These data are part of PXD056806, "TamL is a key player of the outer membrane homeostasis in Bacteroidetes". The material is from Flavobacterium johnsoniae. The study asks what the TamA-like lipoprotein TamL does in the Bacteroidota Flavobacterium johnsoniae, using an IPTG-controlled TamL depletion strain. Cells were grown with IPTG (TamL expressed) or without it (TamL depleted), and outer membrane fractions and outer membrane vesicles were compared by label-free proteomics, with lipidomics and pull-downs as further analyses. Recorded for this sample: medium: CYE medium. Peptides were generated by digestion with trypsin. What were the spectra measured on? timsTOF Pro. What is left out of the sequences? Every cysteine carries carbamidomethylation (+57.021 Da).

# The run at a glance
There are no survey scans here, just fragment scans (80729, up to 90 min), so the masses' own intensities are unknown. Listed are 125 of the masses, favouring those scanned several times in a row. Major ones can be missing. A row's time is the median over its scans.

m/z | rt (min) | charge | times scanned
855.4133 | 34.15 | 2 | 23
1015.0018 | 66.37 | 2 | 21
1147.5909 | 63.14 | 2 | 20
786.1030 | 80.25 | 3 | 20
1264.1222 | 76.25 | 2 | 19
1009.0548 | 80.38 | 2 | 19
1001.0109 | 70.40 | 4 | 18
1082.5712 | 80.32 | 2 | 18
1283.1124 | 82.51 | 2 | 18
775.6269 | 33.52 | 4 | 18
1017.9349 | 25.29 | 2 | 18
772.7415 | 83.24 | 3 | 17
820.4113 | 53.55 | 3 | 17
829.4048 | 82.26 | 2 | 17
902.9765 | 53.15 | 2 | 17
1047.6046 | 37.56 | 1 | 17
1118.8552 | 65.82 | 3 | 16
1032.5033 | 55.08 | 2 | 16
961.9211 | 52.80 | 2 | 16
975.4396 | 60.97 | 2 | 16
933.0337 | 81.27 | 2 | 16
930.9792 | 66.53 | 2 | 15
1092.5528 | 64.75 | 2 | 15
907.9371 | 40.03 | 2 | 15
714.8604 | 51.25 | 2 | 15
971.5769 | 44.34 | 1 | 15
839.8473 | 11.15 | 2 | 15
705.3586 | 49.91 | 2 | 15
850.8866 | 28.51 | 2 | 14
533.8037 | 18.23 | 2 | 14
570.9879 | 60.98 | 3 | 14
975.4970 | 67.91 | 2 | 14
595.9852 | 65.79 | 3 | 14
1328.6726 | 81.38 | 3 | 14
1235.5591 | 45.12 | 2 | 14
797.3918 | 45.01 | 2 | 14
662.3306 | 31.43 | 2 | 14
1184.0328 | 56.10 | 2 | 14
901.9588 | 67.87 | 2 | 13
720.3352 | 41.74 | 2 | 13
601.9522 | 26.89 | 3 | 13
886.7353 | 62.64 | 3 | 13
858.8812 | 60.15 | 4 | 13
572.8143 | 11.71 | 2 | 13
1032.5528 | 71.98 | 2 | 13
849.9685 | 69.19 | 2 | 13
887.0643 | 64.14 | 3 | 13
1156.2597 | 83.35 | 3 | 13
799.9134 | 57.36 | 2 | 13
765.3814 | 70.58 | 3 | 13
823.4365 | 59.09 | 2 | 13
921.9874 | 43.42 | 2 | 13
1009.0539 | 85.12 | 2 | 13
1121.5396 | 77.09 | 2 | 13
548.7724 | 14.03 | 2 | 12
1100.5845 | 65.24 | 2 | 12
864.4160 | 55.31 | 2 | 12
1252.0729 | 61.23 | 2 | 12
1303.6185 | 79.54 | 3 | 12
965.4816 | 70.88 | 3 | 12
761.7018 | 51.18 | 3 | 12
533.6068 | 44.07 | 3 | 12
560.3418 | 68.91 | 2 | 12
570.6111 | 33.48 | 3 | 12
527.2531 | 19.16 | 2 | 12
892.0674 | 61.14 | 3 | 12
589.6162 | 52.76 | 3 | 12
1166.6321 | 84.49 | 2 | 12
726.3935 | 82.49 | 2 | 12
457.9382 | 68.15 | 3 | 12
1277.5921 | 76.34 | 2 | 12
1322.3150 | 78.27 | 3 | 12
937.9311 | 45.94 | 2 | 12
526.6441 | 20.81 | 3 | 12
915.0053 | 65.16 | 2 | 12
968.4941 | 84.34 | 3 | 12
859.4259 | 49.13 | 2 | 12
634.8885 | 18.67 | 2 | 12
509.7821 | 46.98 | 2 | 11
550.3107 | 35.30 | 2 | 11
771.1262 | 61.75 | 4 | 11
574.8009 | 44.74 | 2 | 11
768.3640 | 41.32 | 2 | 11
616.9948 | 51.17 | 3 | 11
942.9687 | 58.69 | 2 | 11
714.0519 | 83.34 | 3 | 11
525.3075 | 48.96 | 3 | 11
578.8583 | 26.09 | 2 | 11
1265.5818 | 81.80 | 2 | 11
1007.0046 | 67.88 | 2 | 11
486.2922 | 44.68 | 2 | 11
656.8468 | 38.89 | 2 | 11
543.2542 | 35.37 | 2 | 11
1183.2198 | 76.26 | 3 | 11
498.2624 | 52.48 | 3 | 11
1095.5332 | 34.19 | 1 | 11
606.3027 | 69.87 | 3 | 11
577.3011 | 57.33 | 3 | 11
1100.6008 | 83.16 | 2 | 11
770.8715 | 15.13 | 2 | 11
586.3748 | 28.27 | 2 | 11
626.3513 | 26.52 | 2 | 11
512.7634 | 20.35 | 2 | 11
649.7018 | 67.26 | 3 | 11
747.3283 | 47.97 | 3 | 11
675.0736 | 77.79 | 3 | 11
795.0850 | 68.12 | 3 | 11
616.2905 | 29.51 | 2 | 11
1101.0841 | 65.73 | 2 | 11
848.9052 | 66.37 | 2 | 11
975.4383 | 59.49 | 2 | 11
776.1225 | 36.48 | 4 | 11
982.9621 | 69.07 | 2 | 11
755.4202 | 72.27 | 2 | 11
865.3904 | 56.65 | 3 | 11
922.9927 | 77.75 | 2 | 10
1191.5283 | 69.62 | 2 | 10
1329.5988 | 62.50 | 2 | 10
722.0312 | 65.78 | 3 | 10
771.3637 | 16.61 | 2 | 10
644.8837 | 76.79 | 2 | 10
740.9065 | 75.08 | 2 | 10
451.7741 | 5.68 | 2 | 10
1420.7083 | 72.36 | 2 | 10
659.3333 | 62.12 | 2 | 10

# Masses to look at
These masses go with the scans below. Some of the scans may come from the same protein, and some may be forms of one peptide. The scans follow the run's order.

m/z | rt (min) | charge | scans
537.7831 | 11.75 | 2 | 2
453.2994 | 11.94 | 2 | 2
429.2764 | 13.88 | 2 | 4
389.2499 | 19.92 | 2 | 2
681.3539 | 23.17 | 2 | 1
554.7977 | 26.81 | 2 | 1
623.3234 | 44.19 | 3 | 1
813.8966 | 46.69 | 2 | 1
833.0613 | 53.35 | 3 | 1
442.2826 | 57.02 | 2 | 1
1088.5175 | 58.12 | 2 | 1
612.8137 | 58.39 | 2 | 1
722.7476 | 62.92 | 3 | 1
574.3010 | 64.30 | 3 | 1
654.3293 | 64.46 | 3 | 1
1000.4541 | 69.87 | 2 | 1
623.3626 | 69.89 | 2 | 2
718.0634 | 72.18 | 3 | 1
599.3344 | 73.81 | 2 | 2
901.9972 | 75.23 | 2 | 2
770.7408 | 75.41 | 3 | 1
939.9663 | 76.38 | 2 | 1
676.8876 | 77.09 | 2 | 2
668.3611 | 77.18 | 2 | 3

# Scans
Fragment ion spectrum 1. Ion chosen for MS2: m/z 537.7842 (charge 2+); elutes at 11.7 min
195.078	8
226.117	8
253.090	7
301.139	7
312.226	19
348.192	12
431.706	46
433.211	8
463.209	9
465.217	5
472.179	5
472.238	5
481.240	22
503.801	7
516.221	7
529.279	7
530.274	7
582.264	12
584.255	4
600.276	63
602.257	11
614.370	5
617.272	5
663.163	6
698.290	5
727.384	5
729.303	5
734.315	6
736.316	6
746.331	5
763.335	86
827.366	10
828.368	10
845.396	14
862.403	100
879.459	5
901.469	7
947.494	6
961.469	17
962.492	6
Fragment assignments:
253.090	internal HD
312.226	b3
348.192	y3
431.706	y7^2
463.209	y4
472.238	y8-H2O^2
481.240	y8^2
529.279	prec-NH3^2
582.264	y5-H2O
600.276	y5
727.384	b6
763.335	y6
862.403	y7
961.469	y8
Putative peptide: LVVYHDSNK (almost certain, 99%)
Source protein: Uncharacterized protein (Fjoh_1486, A5FJV6)

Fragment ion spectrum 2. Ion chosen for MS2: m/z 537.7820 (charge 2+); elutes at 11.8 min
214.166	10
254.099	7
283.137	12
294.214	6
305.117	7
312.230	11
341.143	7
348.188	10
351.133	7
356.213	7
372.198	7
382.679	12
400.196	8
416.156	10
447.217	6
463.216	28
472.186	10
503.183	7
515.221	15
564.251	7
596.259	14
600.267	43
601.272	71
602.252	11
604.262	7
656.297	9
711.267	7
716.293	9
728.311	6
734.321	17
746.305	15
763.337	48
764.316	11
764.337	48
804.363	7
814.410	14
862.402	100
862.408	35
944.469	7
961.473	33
Same precursor as scan 1 and at about the same time. Recurring here: scan 1's b3, y3, y4, y5, y6, y7 and y8.
Fragment assignments:
294.214	b3-H2O
312.230	b3
348.188	y3
400.196	internal VYH
416.156	internal YHD
463.216	y4
600.267	y5
746.305	y6-NH3
763.337	y6
814.410	b7
862.408	y7
961.473	y8
Putative peptide: LVVYHDSNK (almost certain, 99%)
Source protein: Uncharacterized protein (Fjoh_1486, A5FJV6)

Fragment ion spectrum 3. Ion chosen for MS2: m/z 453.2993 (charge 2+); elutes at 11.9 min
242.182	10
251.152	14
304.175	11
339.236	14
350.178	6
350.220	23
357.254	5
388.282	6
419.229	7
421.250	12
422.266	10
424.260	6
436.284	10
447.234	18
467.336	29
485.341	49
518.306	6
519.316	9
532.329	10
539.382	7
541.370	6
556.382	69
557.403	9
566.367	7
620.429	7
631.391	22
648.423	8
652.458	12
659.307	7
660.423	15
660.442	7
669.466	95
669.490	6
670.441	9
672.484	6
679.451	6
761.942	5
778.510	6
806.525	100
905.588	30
Fragment assignments:
251.152	internal HL
339.236	internal PIK
350.220	b3
421.250	b4
467.336	y4-H2O
485.341	y4
518.306	b5
556.382	y5
631.391	b6
669.466	y6
806.525	y7
905.588	prec
Putative peptide: VHLAPIKK (almost certain, 99%)
Source protein: ATP-dependent zinc metalloprotease FtsH (ftsH, A5FGN4)

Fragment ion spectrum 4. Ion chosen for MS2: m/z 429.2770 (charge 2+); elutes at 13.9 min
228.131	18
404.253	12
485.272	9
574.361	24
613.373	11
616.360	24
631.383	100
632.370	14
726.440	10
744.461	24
Fragment assignments:
404.253	y3
574.361	y5
613.373	y6-H2O
631.383	y6
726.440	y7-H2O
744.461	y7
Putative peptide: IIGGLEKK (almost certain, 98%)
Source protein: ATP-dependent zinc metalloprotease FtsH (ftsH, A5FGN4)

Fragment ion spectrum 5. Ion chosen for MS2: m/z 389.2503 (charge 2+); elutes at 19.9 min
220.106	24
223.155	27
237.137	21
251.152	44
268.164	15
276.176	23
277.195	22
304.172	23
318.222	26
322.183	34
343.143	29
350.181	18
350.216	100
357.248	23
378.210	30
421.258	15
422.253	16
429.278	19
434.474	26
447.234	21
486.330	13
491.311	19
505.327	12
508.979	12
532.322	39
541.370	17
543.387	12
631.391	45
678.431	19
Compared with scan 3, the neutral mass is about 128.10 Da lighter. Recurring here: scan 3's b3, b4 and b6. Moved by the same mass: that scan's y4 to 357.248 (y3 here), y6 to 541.370 (y5 here), y7 to 678.431 (y6 here).
Fragment assignments:
237.137	b2
350.216	b3
357.248	y3
421.258	b4
541.370	y5
631.391	b6
678.431	y6
Putative peptide: VHLAPIK (highly likely, 95%)
Source protein: ATP-dependent zinc metalloprotease FtsH (ftsH, A5FGN4)

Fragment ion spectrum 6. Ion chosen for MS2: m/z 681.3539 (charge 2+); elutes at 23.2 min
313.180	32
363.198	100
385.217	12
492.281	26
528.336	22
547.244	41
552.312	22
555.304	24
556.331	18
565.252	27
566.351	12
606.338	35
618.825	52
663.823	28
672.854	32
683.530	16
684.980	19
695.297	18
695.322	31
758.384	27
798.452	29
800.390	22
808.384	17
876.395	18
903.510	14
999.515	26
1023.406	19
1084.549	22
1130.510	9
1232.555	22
Fragment assignments:
363.198	y3
385.217	b3
547.244	y5-H2O
565.252	y5
672.854	prec-NH3^2
999.515	b9
Putative peptide: LRDGLIESDTSR (highly likely, 90%)
Source protein: Putative ABC transport system ATP-binding protein (SAMN05444388_102582, A0A1M5JL61)

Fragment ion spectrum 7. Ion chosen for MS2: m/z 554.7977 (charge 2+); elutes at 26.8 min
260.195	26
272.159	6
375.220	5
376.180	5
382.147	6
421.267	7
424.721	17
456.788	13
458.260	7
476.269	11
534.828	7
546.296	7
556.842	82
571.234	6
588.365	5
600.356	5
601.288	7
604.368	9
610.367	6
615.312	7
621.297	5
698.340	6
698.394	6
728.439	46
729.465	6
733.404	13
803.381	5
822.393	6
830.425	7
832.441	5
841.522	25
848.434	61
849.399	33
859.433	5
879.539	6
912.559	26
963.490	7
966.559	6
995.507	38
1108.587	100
Fragment assignments:
260.195	y2
375.220	y3
376.180	b3
424.721	y7^2
458.260	y4-H2O
476.269	y4
604.368	y5
615.312	b5-H2O
733.404	y6
830.425	y7-H2O
848.434	y7
849.399	b7
995.507	y8
1108.587	prec
Putative peptide: LFDEKTDIK (almost certain, 99%)
Source protein: ATP-dependent zinc metalloprotease FtsH (ftsH, A5FGN4)

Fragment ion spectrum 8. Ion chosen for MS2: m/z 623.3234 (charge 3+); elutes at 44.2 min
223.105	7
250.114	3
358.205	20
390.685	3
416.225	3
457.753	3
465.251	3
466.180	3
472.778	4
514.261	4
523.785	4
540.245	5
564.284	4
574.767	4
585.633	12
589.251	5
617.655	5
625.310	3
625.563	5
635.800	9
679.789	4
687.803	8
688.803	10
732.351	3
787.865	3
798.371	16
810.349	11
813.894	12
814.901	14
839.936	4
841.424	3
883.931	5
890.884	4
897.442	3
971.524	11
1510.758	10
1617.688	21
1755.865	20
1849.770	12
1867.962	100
Fragment assignments:
358.205	y3
390.685	y7-H2O^2
585.633	y15^3
617.655	prec-NH3^3
798.371	y7
813.894	y14^2
897.442	y8
971.524	b8
1510.758	b13
1867.962	prec
Putative peptide: IKNLEMEIVTSHDPNK (highly likely, 90%)
Source protein: PKD domain-containing protein (Fjoh_1272, A5FKG3)

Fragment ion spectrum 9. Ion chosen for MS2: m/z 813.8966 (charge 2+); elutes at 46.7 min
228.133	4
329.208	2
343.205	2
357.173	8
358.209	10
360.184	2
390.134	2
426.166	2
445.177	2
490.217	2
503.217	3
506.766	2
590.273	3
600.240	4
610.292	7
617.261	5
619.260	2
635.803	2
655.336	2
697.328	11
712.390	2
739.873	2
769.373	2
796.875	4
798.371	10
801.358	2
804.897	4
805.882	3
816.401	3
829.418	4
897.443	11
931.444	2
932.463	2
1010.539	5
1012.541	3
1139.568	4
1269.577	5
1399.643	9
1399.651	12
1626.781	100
Compared with scan 8, this peptide measures about 241.17 Da lighter. The peaks in common include that scan's y3, y7 and y8. Shifted by that mass: scan 8's b13 to 1269.577 (b11 here).
Fragment assignments:
228.133	b2
357.173	b3
358.209	y3
390.134	internal EME
503.217	internal LEME
600.240	b5-NH3
610.292	y5
617.261	b5
635.803	y11^2
697.328	y6
798.371	y7
804.897	prec-H2O^2
829.418	b7
897.443	y8
1010.539	y9
1139.568	y10
1269.577	b11
1399.651	y12
1626.781	prec
Putative peptide: NLEMEIVTSHDPNK (almost certain, 99%)
Source protein: PKD domain-containing protein (Fjoh_1272, A5FKG3)

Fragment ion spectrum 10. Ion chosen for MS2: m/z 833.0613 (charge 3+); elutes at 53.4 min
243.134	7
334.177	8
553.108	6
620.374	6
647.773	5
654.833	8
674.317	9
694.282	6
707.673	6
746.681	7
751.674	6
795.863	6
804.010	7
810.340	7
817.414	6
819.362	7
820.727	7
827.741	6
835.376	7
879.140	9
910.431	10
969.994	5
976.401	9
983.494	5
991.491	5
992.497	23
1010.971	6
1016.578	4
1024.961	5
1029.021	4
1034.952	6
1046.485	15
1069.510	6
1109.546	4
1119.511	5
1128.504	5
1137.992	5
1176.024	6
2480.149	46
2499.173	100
Fragment assignments: none made
Putative peptide: unidentified

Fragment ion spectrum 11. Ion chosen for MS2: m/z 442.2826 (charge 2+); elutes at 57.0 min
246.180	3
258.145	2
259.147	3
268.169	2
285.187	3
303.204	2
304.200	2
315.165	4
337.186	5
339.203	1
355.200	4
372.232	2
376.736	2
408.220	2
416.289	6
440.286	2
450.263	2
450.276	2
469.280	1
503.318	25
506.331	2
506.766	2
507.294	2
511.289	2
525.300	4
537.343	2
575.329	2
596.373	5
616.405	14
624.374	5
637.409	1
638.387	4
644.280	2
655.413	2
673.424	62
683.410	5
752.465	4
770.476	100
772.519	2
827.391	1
Fragment assignments:
246.180	y2
258.145	internal GIS
268.169	b3
303.204	y3
355.200	internal PGIS
376.736	y8-H2O^2
416.289	y4
450.276	b5-H2O
503.318	y5
525.300	internal PGISIG
616.405	y6
638.387	b7
655.413	y7-H2O
673.424	y7
752.465	y8-H2O
770.476	y8
Putative peptide: LPGISIGVK (almost certain, 99%)
Source protein: PKD domain-containing protein (Fjoh_1272, A5FKG3)

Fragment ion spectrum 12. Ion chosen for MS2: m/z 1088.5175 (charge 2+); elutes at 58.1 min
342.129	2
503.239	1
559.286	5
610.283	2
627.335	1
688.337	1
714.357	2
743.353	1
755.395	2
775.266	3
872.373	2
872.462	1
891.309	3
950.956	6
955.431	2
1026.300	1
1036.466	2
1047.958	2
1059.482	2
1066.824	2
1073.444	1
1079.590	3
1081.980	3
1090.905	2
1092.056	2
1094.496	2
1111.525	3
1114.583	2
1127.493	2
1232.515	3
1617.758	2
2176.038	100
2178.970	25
Fragment assignments:
559.286	y5
627.335	b5
714.357	b6
743.353	b13-NH3^2
950.956	b17^2
1232.515	y11-H2O
1617.758	b14
2176.038	prec
Putative peptide: IYHNVSVLEFDNADPGETR (about even, 60%)
Source protein: PKD domain-containing protein (Fjoh_1272, A5FKG3), if the peptide is right

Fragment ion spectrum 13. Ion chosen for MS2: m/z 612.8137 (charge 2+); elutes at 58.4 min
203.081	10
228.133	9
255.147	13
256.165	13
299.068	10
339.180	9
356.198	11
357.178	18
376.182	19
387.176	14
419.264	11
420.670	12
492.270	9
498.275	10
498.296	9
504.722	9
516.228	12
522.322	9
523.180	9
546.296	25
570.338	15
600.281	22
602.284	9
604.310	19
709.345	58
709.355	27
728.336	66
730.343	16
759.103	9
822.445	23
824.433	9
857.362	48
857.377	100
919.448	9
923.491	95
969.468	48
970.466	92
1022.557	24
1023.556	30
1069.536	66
Fragment assignments:
203.081	b2
376.182	y3
498.275	b5-H2O
546.296	y5
604.310	prec-NH3^2
709.355	y6
822.445	y7
923.491	y8
1022.557	y9
1023.556	y9 13C
Putative peptide: AMVTIYGLNDK (highly likely, 90%)
Source protein: ATP-dependent zinc metalloprotease FtsH (ftsH, A5FGN4)

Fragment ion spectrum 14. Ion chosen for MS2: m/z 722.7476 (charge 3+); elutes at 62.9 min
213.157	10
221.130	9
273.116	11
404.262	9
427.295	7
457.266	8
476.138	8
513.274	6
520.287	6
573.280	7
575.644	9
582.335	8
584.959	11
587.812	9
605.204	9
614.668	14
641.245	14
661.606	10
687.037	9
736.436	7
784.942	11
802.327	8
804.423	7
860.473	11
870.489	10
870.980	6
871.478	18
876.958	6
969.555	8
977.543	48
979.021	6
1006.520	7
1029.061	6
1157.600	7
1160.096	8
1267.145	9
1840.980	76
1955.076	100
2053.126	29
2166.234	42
Fragment assignments:
213.157	b2
404.262	y3
427.295	b4
784.942	y13^2
860.473	y7
870.489	y15^2
977.543	y17^2
1840.980	y16
2053.126	y18
2166.234	prec
Putative peptide: IVLTGNPVRQDLIDIDTKR (highly likely, 90%)
Source protein: UDP-N-acetylglucosamine--N-acetylmuramyl-(pentapeptide) pyrophosphoryl-undecaprenol N-acetylglucosamine transferase (murG, A5FIY3)

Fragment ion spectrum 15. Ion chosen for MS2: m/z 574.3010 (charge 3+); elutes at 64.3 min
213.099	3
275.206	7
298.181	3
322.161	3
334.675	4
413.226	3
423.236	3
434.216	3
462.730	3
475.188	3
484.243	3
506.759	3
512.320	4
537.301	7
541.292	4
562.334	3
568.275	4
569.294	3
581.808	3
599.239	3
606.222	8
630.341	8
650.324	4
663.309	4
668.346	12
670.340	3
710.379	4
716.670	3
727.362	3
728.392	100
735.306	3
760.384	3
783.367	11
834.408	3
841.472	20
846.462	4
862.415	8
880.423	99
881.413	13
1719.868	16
Fragment assignments:
275.206	y2
298.181	b5-H2O^2
334.675	y5^2
512.320	b4
537.301	y4
606.222	internal PDMFD
650.324	y5-H2O
668.346	y5
710.379	b6-H2O
728.392	b6
783.367	y6
841.472	b7
862.415	y7-H2O
880.423	y7
Putative peptide: IRLETDIPDMFDKK (almost certain, 99%)
Source protein: PKD domain-containing protein (Fjoh_1272, A5FKG3)

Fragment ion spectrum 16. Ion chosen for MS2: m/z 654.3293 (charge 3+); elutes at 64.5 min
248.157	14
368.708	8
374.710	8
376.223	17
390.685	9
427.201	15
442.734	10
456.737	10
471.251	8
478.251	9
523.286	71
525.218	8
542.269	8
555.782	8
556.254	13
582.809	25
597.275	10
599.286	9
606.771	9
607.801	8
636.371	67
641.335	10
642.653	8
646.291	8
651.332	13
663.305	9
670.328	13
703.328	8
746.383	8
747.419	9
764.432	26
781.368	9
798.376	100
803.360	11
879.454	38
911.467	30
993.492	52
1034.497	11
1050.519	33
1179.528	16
Fragment assignments:
248.157	y2
376.223	y3
390.685	b7-H2O^2
523.286	y4
556.254	b5
599.286	b11^2
636.371	y5
651.332	b6-H2O
663.305	b12^2
764.432	y6
798.376	b7
879.454	y7
911.467	b8
993.492	y8
1050.519	y9
1179.528	b11-H2O
Putative peptide: GPHYTLEIGNDQIFQTK (almost certain, 99%)
Source protein: ATP-dependent zinc metalloprotease FtsH (ftsH, A5FGN4)

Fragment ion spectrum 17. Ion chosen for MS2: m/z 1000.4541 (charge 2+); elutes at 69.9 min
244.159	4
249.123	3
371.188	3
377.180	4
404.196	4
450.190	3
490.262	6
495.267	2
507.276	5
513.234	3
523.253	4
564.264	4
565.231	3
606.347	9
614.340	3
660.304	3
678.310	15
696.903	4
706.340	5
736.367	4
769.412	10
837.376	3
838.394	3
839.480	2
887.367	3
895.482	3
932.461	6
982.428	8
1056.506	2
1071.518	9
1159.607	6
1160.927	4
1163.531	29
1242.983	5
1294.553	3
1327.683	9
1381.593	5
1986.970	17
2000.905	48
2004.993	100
Fragment assignments:
249.123	b2
377.180	b3
404.196	y3
490.262	b4
614.340	y5
706.340	b6
837.376	b7
982.428	b8-H2O
1163.531	y9
1294.553	y10
1381.593	y11
Putative peptide: TFQIESMYPECPICPK (almost certain, 99%)
Source protein: PKD domain-containing protein (Fjoh_1272, A5FKG3)

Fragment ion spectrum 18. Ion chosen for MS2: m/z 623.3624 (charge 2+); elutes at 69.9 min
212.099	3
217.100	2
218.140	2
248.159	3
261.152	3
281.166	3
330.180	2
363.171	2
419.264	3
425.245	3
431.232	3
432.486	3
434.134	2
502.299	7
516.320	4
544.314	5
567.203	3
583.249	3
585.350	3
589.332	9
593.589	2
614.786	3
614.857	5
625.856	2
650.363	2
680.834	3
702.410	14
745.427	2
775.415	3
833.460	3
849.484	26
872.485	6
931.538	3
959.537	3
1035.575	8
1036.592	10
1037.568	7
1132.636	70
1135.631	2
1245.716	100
Fragment assignments:
261.152	y2
425.245	y7^2
431.232	internal PSVF
502.299	y4
516.320	a5
544.314	b5
589.332	y5
614.857	prec-NH3^2
702.410	y6
849.484	y7
872.485	b8
931.538	y8-NH3
1035.575	y9
1132.636	y10
1245.716	prec
Putative peptide: LPSVFLSQLNK (almost certain, 99%)
Source protein: Peptidoglycan glycosyltransferase (Fjoh_1455, A5FJX5)

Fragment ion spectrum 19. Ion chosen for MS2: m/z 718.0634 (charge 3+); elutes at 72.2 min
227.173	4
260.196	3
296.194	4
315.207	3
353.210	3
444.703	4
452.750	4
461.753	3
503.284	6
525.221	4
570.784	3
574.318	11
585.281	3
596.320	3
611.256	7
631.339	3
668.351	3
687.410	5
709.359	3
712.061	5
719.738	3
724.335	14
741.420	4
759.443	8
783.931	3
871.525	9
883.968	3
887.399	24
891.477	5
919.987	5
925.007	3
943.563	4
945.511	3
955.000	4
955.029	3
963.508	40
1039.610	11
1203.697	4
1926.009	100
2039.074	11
Fragment assignments:
227.173	b2
260.196	y2
296.194	b3-H2O
503.284	y4
574.318	y5
687.410	y6
712.061	prec-H2O^3
741.420	y7-NH3
783.931	y15^2
871.525	y8
891.477	y18^2
919.987	y19^2
955.000	y20-NH3^2
963.508	y20^2
1039.610	y10
1926.009	y20
2039.074	y21
Putative peptide: ILSGGGTGGHIYPAIAIANELK (almost certain, 99%)
Source protein: UDP-N-acetylglucosamine--N-acetylmuramyl-(pentapeptide) pyrophosphoryl-undecaprenol N-acetylglucosamine transferase (murG, A5FIY3)

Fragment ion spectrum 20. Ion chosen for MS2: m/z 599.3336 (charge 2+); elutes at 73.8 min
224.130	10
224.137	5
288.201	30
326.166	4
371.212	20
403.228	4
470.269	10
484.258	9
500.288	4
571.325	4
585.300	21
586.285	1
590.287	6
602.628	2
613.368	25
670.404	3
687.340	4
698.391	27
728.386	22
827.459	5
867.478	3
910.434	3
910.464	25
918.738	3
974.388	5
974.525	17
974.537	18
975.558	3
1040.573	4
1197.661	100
Fragment assignments: none made
Putative peptide: not identified

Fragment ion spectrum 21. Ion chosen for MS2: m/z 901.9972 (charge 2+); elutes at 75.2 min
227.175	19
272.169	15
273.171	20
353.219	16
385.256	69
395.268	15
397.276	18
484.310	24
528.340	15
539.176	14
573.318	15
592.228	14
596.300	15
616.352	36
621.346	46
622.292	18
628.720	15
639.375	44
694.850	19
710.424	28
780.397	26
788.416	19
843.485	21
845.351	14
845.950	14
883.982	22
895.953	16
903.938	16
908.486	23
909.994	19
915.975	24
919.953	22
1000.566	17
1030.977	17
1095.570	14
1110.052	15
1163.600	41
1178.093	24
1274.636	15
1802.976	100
Fragment assignments:
227.175	b2
272.169	y2
385.256	y3
397.276	b4
639.375	b6
694.850	y12-H2O^2
710.424	b7
780.397	y14-NH3^2
843.485	y7
1274.636	y11-H2O
1802.976	prec
Putative peptide: LLVANQASYDIMVIPR (highly likely, 90%)
Source protein: Peptidoglycan glycosyltransferase (Fjoh_1455, A5FJX5)

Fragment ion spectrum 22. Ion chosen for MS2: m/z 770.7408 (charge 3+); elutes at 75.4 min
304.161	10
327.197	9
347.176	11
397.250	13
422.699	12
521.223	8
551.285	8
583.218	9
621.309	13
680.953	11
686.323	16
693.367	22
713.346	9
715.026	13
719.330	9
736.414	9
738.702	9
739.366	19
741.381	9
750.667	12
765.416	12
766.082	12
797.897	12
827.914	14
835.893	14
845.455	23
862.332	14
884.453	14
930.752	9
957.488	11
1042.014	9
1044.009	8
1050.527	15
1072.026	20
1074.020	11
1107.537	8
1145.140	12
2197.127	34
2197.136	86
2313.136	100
Fragment assignments:
347.176	y6^2
397.250	b4
551.285	y4
693.367	y6
957.488	y16^2
1042.014	y18-NH3^2
1050.527	y18^2
2197.127	y19
Putative peptide: LPSVFLSQLNKNEFAAFQEK (highly likely, 90%)
Source protein: Peptidoglycan glycosyltransferase (Fjoh_1455, A5FJX5)

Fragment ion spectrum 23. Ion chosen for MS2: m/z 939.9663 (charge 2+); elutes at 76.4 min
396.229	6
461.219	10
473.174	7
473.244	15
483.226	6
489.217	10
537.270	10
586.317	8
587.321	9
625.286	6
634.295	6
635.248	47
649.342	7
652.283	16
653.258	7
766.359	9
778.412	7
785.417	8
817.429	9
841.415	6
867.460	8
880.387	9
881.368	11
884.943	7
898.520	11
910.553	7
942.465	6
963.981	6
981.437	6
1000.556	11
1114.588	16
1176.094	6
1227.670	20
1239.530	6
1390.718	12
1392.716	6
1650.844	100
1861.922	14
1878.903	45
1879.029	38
Fragment assignments:
461.219	a4
473.244	y3
489.217	b4
537.270	internal PYYL
586.317	y4
635.248	b5-NH3
652.283	b5
785.417	y6
817.429	y13-NH3^2
880.387	b7
898.520	y7
981.437	b8
1114.588	y9
1227.670	y10
1390.718	y11
1650.844	y13
Putative peptide: NNPYYLDTLAQLYYK (almost certain, 99%)
Source protein: Uncharacterized protein (Fjoh_1486, A5FJV6)

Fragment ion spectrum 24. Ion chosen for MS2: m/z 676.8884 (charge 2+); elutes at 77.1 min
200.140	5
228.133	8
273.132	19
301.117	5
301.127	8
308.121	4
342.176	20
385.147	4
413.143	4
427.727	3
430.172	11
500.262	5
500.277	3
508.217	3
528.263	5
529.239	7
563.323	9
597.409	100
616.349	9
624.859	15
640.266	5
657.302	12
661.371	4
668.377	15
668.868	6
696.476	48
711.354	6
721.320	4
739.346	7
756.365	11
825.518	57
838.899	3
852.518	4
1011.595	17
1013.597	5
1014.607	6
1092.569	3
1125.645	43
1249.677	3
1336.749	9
Fragment assignments:
200.140	a2
228.133	b2
273.132	internal NW-CO
301.127	internal NW
342.176	b3
430.172	internal NWE
500.262	a4
528.263	b4
529.239	internal NWEV
563.323	y9^2
597.409	y5
640.266	b5-NH3
657.302	b5
668.377	prec-NH3^2
696.476	y6
739.346	b6-NH3
756.365	b6
825.518	y7
1011.595	y8
1125.645	y9
Putative peptide: NINWEVPVLIR (almost certain, 99%)
Source protein: PKD domain-containing protein (Fjoh_1272, A5FKG3)

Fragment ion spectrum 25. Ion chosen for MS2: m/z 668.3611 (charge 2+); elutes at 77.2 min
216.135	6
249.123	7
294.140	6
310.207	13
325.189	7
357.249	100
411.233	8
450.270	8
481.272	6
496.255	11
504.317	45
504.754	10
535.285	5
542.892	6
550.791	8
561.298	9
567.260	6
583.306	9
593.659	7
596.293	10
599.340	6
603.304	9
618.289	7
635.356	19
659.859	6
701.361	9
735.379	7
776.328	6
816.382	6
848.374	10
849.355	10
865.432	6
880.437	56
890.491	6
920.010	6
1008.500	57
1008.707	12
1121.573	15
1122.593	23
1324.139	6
Fragment assignments:
310.207	b3-H2O
357.249	y3
504.317	y4
504.754	y8^2
561.298	y9^2
603.304	y10-NH3^2
635.356	y5
701.361	b6
880.437	y7
1008.500	y8
1121.573	y9
Putative peptide: LTLQNMMFPLK (almost certain, 99%)
Source protein: UDP-N-acetylglucosamine--N-acetylmuramyl-(pentapeptide) pyrophosphoryl-undecaprenol N-acetylglucosamine transferase (murG, A5FIY3)

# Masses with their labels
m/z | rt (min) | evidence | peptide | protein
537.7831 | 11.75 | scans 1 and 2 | LVVYHDSNK | Uncharacterized protein (A5FJV6)
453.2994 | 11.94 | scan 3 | VHLAPIKK | ftsH
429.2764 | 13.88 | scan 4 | IIGGLEKK | ftsH
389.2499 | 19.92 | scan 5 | VHLAPIK | ftsH
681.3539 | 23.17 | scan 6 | LRDGLIESDTSR | Putative ABC transport system ATP-binding protein (A0A1M5JL61)
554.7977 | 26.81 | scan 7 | LFDEKTDIK | ftsH
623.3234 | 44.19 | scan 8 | IKNLEMEIVTSHDPNK | PKD domain-containing protein (A5FKG3)
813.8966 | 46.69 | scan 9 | NLEMEIVTSHDPNK | PKD domain-containing protein (A5FKG3)
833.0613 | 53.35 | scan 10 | unlabelled | -
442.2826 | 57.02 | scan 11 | LPGISIGVK | PKD domain-containing protein (A5FKG3)
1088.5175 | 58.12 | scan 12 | IYHNVSVLEFDNADPGETR (uncertain) | PKD domain-containing protein (A5FKG3), if the peptide is right
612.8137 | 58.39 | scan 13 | AMVTIYGLNDK | ftsH
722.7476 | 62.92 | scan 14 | IVLTGNPVRQDLIDIDTKR | murG
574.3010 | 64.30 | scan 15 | IRLETDIPDMFDKK | PKD domain-containing protein (A5FKG3)
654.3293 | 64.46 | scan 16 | GPHYTLEIGNDQIFQTK | ftsH
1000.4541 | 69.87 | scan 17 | TFQIESMYPECPICPK | PKD domain-containing protein (A5FKG3)
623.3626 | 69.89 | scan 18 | LPSVFLSQLNK | Peptidoglycan glycosyltransferase (A5FJX5)
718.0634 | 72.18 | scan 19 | ILSGGGTGGHIYPAIAIANELK | murG
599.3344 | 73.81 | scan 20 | unlabelled | -
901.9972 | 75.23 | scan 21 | LLVANQASYDIMVIPR | Peptidoglycan glycosyltransferase (A5FJX5)
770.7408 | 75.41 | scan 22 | LPSVFLSQLNKNEFAAFQEK | Peptidoglycan glycosyltransferase (A5FJX5)
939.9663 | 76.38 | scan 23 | NNPYYLDTLAQLYYK | Uncharacterized protein (A5FJV6)
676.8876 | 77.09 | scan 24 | NINWEVPVLIR | PKD domain-containing protein (A5FKG3)
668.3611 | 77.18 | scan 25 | LTLQNMMFPLK | murG

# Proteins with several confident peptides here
- Scans 1, 2 and 23: 2 peptides of Uncharacterized protein (Fjoh_1486, A5FJV6). These scans cover residues 305-313 and 698-712 of its 754 residues.
- Scans 3, 4, 5, 7, 13 and 16: 6 peptides of ATP-dependent zinc metalloprotease FtsH (ftsH, A5FGN4). These scans cover residues 98-114, 180-188, 374-381, 433-440 and 540-550 of its 641 residues.
- Scans 8, 9, 11, 15, 17 and 24: 6 peptides of PKD domain-containing protein (Fjoh_1272, A5FKG3). These scans cover residues 297-312, 347-376, 460-468 and 541-551 of its 650 residues. Scan 12 may belong here too.
- Scans 14, 19 and 25: 3 peptides of UDP-N-acetylglucosamine--N-acetylmuramyl-(pentapeptide) pyrophosphoryl-undecaprenol N-acetylglucosamine transferase (murG, A5FIY3). These scans cover residues 7-28, 69-79 and 160-178 of its 361 residues.
- Scans 18, 21 and 22: 3 peptides of Peptidoglycan glycosyltransferase (Fjoh_1455, A5FJX5). These scans cover residues 59-74 and 110-129 of its 657 residues.